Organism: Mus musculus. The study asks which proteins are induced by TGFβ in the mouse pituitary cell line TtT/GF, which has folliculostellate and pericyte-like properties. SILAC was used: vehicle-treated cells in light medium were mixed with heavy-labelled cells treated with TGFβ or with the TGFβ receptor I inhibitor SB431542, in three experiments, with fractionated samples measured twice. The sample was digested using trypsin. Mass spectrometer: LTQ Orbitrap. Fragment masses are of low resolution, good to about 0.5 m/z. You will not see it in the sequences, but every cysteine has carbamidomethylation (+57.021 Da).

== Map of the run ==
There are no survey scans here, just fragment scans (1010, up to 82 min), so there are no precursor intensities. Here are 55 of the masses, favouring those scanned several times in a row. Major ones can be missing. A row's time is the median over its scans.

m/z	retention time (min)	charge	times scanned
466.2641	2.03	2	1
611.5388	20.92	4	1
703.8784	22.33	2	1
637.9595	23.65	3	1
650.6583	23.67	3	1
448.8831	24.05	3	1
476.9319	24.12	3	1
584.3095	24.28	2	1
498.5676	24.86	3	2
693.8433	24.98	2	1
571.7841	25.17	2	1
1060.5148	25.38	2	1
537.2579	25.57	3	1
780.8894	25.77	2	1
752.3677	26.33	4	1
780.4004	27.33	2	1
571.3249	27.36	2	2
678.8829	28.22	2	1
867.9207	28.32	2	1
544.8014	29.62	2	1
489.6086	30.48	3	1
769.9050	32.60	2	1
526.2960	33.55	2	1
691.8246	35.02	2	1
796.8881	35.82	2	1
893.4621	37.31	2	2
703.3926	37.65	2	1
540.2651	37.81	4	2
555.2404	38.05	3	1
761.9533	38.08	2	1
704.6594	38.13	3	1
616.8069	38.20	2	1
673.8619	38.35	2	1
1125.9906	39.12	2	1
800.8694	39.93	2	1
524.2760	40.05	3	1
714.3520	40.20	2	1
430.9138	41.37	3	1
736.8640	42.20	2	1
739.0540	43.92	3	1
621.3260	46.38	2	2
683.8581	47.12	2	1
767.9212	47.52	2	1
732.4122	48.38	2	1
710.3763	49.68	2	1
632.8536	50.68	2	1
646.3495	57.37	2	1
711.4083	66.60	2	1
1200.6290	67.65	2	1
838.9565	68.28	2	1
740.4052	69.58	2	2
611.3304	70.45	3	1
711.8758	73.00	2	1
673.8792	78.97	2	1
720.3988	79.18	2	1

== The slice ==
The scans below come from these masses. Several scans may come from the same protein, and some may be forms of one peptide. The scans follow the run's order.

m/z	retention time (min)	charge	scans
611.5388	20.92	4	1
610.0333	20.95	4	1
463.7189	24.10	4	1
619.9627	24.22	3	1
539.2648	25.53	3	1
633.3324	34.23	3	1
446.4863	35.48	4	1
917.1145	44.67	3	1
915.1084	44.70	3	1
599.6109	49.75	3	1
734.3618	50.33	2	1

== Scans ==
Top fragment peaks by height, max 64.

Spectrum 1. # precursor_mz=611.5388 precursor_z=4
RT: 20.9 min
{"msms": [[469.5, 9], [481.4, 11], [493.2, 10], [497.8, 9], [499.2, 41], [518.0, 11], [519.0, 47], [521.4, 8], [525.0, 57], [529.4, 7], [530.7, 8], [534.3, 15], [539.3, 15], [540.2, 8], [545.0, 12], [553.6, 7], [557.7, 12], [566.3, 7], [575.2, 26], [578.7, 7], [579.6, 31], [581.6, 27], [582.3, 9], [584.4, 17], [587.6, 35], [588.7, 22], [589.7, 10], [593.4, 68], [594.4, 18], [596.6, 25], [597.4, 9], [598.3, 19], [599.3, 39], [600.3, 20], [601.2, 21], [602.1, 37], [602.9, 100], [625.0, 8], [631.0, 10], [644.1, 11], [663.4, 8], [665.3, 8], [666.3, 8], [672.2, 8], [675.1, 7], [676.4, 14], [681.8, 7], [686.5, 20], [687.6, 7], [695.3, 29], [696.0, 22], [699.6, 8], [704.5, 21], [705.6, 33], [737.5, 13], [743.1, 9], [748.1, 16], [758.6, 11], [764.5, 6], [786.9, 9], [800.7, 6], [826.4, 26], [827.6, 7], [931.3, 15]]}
Ranking:
1) ESLSHEEHPHSHPLYGHGVCK(+6) (0.99)
Annotation: y13^3 = 499.2, y9^2 = 519.0, y10^2 = 587.6, y11^2 = 631.0, y6 = 663.4, b6-H2O = 665.3, b12^2 = 704.5, y18^3 = 705.6, y13^2 = 748.1, y7 = 826.4, y7 isotope = 827.6

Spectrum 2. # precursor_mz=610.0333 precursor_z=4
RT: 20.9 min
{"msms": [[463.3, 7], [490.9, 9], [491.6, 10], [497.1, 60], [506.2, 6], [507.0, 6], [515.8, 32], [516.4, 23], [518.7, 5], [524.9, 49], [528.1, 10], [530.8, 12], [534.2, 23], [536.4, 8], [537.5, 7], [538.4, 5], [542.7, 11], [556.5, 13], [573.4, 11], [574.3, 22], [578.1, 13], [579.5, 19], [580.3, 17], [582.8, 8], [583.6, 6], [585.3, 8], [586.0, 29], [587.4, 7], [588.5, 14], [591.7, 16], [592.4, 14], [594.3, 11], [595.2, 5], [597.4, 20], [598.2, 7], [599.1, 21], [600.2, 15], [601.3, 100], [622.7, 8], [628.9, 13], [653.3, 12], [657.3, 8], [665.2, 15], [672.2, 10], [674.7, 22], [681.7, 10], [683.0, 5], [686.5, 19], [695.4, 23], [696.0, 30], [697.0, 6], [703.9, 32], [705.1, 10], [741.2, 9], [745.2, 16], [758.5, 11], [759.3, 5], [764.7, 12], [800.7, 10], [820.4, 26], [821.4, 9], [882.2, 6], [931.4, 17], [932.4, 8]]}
Relative to scan 1, the neutral mass is about 6.02 Da lighter. Moved by the same mass, divided by the ion's charge: scan 1's y6 to 657.3, y7 to 820.4, y9^2 to 515.8, y13^2 to 745.2, y13^3 to 497.1.
Ranking:
1) ESLSHEEHPHSHPLYGHGVCK (0.99)
Annotation: y4 = 463.3, y13^3 = 497.1, y9^2 = 515.8, b10^2 = 592.4, y6 = 657.3, y13^2 = 745.2, y7 = 820.4, y7 isotope = 821.4, b8-H2O = 931.4, b8-H2O isotope = 932.4

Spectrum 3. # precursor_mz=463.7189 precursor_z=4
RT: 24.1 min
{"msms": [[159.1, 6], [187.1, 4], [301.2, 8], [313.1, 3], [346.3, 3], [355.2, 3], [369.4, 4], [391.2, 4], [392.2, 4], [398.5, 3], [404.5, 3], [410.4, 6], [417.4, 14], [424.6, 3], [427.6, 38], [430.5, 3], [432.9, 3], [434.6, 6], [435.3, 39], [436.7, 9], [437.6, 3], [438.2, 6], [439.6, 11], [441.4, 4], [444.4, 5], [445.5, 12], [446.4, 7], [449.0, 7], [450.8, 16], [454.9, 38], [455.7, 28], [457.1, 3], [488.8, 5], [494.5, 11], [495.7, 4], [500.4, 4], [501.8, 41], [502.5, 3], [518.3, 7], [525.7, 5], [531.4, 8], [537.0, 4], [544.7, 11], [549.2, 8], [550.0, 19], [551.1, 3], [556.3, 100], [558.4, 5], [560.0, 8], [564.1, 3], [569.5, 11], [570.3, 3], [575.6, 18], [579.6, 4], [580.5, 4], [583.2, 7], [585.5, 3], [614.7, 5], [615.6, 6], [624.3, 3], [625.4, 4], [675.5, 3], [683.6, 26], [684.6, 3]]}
Ranking:
1) DAYHHLQGQFHEQNK (0.99)
Annotation: a2 = 159.1, b2 = 187.1, y8^2 = 494.5, y12^3 = 501.8, y4 = 518.3, y13^3 = 556.3, b14^3 = 569.5, b5 = 624.3, y11^2 = 683.6

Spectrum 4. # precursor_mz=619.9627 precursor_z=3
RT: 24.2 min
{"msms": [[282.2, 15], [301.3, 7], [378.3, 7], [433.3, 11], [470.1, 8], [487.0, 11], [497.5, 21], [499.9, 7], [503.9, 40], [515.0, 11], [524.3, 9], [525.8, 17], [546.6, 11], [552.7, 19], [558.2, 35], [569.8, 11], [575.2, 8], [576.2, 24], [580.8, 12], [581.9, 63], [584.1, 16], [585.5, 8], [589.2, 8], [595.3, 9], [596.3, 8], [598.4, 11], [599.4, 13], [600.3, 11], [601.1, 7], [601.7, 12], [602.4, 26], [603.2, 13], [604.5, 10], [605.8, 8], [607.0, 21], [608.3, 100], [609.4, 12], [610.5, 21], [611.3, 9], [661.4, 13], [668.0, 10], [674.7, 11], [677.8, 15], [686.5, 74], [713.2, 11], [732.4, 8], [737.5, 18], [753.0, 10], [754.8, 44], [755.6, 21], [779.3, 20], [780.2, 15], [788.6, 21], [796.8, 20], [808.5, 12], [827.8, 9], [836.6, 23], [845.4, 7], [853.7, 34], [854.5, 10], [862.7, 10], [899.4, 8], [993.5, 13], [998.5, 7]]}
Compared with scan 3, the neutral mass is about 6.02 Da heavier. Shifted by that mass, divided by the ion's charge: that scan's y4 to 524.3, y8^2 to 497.5, y11^2 to 686.5, y12^3 to 503.9, y13^3 to 558.2.
Ranking:
1) DAYHHLQGQFHEQNK(+6) (0.99)
Annotation: y3-NH3 = 378.3, b7^2 = 433.3, y8^2 = 497.5, y12^3 = 503.9, y4 = 524.3, b9^2 = 525.8, y13^3 = 558.2, y14^3 = 581.9, b10^2 = 599.4, y5 = 661.4, b11^2 = 668.0, y11^2 = 686.5, b12^2 = 732.4, b6 = 737.5, y12^2 = 754.8, y6 = 808.5, y13^2 = 836.6, b14^2 = 853.7, y8 = 993.5

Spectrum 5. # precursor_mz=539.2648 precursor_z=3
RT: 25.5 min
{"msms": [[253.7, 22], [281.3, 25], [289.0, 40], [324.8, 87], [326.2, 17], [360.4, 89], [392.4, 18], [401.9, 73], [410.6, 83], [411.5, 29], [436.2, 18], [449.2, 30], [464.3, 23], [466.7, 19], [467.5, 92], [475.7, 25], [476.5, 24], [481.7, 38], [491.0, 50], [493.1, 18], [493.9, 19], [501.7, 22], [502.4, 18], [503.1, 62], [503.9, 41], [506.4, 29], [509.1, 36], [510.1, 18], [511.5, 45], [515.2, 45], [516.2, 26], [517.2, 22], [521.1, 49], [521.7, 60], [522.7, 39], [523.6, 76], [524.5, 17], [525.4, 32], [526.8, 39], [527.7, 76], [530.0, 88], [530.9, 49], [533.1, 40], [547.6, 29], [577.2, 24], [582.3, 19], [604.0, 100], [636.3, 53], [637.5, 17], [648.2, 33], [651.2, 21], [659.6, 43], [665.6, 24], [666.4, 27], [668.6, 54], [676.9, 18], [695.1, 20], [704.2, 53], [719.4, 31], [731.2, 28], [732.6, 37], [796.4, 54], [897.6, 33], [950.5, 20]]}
Ranking:
1) HCHAAAATCILEAGK(+6) (0.99)
Annotation: b4^2 = 253.7, y3 = 281.3, b6^2 = 324.8, b7^2 = 360.4, y4-H2O = 392.4, y4 or b8^2 = 410.6, y8^2 = 449.2, b9^2 = 491.0, y14^3 = 493.9, b4 or y5-NH3 = 506.4, y5 = 523.6, y5 isotope = 524.5, b5 = 577.2, b11^2 = 604.0, y6 = 636.3, y6 isotope = 637.5, b6 = 648.2, b12^2 = 668.6, b13-H2O^2 = 695.1, b13^2 = 704.2, b7 = 719.4, b14^2 = 732.6, y7 = 796.4, y8 = 897.6

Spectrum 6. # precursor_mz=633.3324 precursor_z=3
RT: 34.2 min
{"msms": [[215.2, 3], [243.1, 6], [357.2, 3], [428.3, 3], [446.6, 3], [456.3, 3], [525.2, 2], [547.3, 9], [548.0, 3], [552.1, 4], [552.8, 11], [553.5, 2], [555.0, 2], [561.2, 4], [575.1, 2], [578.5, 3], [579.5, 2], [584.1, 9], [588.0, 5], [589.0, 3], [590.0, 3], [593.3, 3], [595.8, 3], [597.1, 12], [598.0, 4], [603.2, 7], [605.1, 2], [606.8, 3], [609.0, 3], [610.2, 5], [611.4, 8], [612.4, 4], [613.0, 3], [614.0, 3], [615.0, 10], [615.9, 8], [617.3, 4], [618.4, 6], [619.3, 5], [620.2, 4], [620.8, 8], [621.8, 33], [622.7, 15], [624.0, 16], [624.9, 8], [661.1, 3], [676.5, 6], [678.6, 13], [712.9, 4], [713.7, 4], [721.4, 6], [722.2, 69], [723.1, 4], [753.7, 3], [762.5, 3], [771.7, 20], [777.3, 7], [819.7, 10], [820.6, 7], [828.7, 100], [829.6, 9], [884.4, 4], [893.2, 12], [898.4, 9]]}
Ranking:
1) LENVSLSHQLTETQHR(+6) (0.99)
Annotation: b2 = 243.1, b3 = 357.2, b4 = 456.3, y4 = 547.3, y10^2 = 621.8, y11^2 = 678.6, y12^2 = 722.2, y13^2 = 771.7, y6 = 777.3, y14^2 = 828.7, y15^2 = 893.2

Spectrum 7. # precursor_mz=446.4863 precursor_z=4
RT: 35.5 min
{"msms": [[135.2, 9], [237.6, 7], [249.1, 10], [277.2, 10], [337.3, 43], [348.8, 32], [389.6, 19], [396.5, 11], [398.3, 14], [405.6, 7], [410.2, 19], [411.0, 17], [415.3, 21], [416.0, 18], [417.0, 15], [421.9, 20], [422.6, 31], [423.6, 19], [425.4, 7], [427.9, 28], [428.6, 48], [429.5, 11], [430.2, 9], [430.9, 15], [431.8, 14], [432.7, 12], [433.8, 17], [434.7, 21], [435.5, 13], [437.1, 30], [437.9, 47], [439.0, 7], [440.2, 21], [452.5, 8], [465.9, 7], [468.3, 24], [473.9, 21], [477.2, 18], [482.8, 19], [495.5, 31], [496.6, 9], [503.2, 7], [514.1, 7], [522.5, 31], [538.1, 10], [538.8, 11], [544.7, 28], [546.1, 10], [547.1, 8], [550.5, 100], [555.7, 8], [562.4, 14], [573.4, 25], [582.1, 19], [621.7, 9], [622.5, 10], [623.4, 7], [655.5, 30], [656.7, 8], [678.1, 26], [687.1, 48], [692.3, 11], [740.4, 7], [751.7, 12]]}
Ranking:
1) K(+6)FEESIHDVAFHPSK(+6) (0.99)
Annotation: y1-H2O = 135.2, y4^2 = 237.6, y3 = 337.3, y9^3 = 348.8, y7^2 = 396.5, y9^2 = 522.5, y14^3 = 550.5, b10^2 = 582.1, y11^2 = 622.5, b11^2 = 655.5, y12^2 = 687.1, y6 = 692.3, b6 = 740.4, y13^2 = 751.7

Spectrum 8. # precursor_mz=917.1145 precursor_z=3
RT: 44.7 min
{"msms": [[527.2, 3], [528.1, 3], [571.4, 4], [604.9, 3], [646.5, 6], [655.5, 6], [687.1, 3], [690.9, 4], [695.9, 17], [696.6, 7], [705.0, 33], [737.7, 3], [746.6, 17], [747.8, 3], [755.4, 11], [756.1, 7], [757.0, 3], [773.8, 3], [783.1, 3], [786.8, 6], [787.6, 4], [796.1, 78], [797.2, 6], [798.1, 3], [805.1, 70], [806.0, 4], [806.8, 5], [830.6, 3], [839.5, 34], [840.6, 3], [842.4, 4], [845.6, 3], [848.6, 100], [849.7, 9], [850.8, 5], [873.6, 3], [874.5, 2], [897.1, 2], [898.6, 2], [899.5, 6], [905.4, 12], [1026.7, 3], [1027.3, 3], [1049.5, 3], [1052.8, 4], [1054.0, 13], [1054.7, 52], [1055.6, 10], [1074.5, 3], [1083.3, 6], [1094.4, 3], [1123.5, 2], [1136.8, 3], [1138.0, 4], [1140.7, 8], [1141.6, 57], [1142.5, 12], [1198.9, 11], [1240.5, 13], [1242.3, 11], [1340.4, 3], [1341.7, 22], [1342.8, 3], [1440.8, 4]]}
Ranking:
1) TNHIGHTGYLNTVTVSPDGSLCASGGK(+6) (0.99)
Annotation: b13-H2O^2 = 695.9, b13^2 = 705.0, b14-H2O^2 = 746.6, b14^2 = 755.4, b15-H2O^2 = 796.1, b15^2 = 805.1, b16-H2O^2 or y25-H2O^3 = 839.5, y9 = 842.4, b16^2 = 848.6, b17^2 = 897.1, b20^2 = 1026.7, y11 = 1054.7, y11 isotope = 1055.6, b10 = 1094.4, y12-H2O = 1123.5, y12 = 1141.6, b23^2 or y24^2 = 1198.9, y13 = 1240.5, b24^2 = 1242.3, y14 = 1341.7, y14 isotope = 1342.8, y15 = 1440.8

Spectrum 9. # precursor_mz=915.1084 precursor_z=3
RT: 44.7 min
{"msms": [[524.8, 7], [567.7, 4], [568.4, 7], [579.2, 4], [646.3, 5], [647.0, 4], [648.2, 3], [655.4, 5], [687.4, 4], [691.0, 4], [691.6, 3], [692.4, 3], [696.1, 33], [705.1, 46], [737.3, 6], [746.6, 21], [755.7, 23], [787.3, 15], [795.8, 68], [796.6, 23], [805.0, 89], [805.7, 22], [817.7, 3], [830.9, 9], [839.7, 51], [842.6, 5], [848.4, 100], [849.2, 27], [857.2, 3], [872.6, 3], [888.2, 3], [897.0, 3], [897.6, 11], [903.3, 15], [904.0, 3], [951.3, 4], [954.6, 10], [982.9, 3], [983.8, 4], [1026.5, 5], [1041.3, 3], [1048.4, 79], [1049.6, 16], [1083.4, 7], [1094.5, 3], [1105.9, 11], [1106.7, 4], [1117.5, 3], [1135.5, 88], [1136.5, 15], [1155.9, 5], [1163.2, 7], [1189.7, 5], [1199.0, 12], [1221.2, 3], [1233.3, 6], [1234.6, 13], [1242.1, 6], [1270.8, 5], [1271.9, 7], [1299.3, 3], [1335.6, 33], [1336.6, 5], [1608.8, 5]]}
Against scan 8, this peptide measures about 6.02 Da lighter. Recurring here: scan 8's b10, b13^2, b14^2, b15^2, b16^2, b17^2, b20^2 and b24^2. Moved by the same mass: scan 8's y11 to 1048.4, y12 to 1135.5, y13 to 1234.6, y14 to 1335.6.
Ranking:
1) TNHIGHTGYLNTVTVSPDGSLCASGGK (0.99)
Annotation: y11^2 = 524.8, y12^2 = 568.4, y6 = 579.2, b12^2 = 655.4, y7 = 692.4, b13-H2O^2 = 696.1, b13^2 = 705.1, b14-H2O^2 = 746.6, b14^2 = 755.7, b15-H2O^2 = 795.8, b15^2 = 805.0, b16-H2O^2 = 839.7, b16^2 = 848.4, b17^2 = 897.0, y10 = 951.3, b18^2 or y19-H2O^2 = 954.6, b20^2 = 1026.5, y11 = 1048.4, b10 = 1094.5, y12-H2O = 1117.5, y12 = 1135.5, y12 isotope = 1136.5, b22^2 = 1163.2, b23^2 = 1199.0, y13 = 1234.6, b24^2 = 1242.1, b25^2 = 1270.8, b26^2 = 1299.3, y14 = 1335.6, y14 isotope = 1336.6, b15 = 1608.8

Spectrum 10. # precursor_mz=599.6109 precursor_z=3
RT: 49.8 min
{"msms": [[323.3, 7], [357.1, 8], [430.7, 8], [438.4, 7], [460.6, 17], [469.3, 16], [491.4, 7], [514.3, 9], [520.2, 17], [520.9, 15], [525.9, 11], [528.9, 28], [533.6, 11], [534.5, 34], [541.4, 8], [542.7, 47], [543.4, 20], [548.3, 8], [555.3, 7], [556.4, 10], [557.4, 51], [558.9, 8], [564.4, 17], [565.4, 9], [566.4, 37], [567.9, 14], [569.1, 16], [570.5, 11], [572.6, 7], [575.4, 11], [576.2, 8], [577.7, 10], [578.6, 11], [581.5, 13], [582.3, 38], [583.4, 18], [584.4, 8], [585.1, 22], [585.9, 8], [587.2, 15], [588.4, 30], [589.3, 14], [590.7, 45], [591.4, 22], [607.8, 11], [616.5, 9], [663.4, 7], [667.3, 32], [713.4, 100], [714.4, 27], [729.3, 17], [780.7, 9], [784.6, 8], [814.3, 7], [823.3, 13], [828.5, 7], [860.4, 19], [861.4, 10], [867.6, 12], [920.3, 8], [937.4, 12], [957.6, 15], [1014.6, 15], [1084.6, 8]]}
Ranking:
1) YYHAQCNFFQDGLK(+6) (0.99)
Annotation: y3 = 323.3, y7^2 = 430.7, y4 = 438.4, b7^2 = 469.3, b8^2 = 542.7, y5-H2O = 548.3, y5 = 566.4, y9^2 = 567.9, b9^2 = 616.5, b5 = 663.4, y11^2 = 667.3, y6 = 713.4, y6 isotope = 714.4, b6 = 823.3, y7 = 860.4, y7 isotope = 861.4, b7 = 937.4, b8 = 1084.6

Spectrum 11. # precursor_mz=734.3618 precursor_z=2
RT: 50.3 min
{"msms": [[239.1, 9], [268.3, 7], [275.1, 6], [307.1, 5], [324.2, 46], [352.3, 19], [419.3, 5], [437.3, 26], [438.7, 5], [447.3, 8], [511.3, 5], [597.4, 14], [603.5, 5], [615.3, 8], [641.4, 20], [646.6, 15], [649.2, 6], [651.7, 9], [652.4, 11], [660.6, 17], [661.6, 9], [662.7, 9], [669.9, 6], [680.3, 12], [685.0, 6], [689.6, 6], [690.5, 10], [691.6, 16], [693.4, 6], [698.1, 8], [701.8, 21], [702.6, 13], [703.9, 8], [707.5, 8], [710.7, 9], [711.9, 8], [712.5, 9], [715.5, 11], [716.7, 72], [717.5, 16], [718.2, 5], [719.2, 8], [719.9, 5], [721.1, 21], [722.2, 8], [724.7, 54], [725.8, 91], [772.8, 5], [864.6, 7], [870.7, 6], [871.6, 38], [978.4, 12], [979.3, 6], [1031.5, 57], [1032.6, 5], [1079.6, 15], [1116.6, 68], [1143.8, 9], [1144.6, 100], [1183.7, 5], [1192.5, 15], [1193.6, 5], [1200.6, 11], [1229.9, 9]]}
Ranking:
1) WHLCPTLYESR(+6) (0.99)
Annotation: y2 = 268.3, b2 = 324.2, b3-H2O = 419.3, b3 = 437.3, b4 = 597.4, y10^2 = 641.4, precursor-H2O^2 = 725.8, y7 = 871.6, y8 = 1031.5, y8 isotope = 1032.6, y9 = 1144.6, b9 = 1200.6

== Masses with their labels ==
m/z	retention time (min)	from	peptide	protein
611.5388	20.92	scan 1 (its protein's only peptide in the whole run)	ESLSHEEHPHSHPLYGHGVCK(+6)	Foxp1 (rests on one peptide)
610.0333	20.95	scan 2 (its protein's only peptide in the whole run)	ESLSHEEHPHSHPLYGHGVCK	Foxp1 (rests on one peptide)
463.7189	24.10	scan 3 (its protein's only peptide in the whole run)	DAYHHLQGQFHEQNK	Golgb1 (rests on one peptide)
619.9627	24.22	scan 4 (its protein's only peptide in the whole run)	DAYHHLQGQFHEQNK(+6)	Golgb1 (rests on one peptide)
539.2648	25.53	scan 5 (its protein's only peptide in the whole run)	HCHAAAATCILEAGK(+6)	Commd3 (rests on one peptide)
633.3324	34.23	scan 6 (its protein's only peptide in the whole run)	LENVSLSHQLTETQHR(+6)	Golga3 (rests on one peptide)
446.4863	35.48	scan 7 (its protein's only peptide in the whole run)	K(+6)FEESIHDVAFHPSK(+6)	Strn (rests on one peptide)
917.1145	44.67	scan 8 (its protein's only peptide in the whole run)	TNHIGHTGYLNTVTVSPDGSLCASGGK(+6)	Rack1 (rests on one peptide)
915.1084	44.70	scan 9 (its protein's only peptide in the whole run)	TNHIGHTGYLNTVTVSPDGSLCASGGK	Rack1 (rests on one peptide)
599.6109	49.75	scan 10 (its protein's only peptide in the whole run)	YYHAQCNFFQDGLK(+6)	Asap1 (rests on one peptide)
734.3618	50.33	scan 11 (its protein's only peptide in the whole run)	WHLCPTLYESR(+6)	Bles03 (rests on one peptide)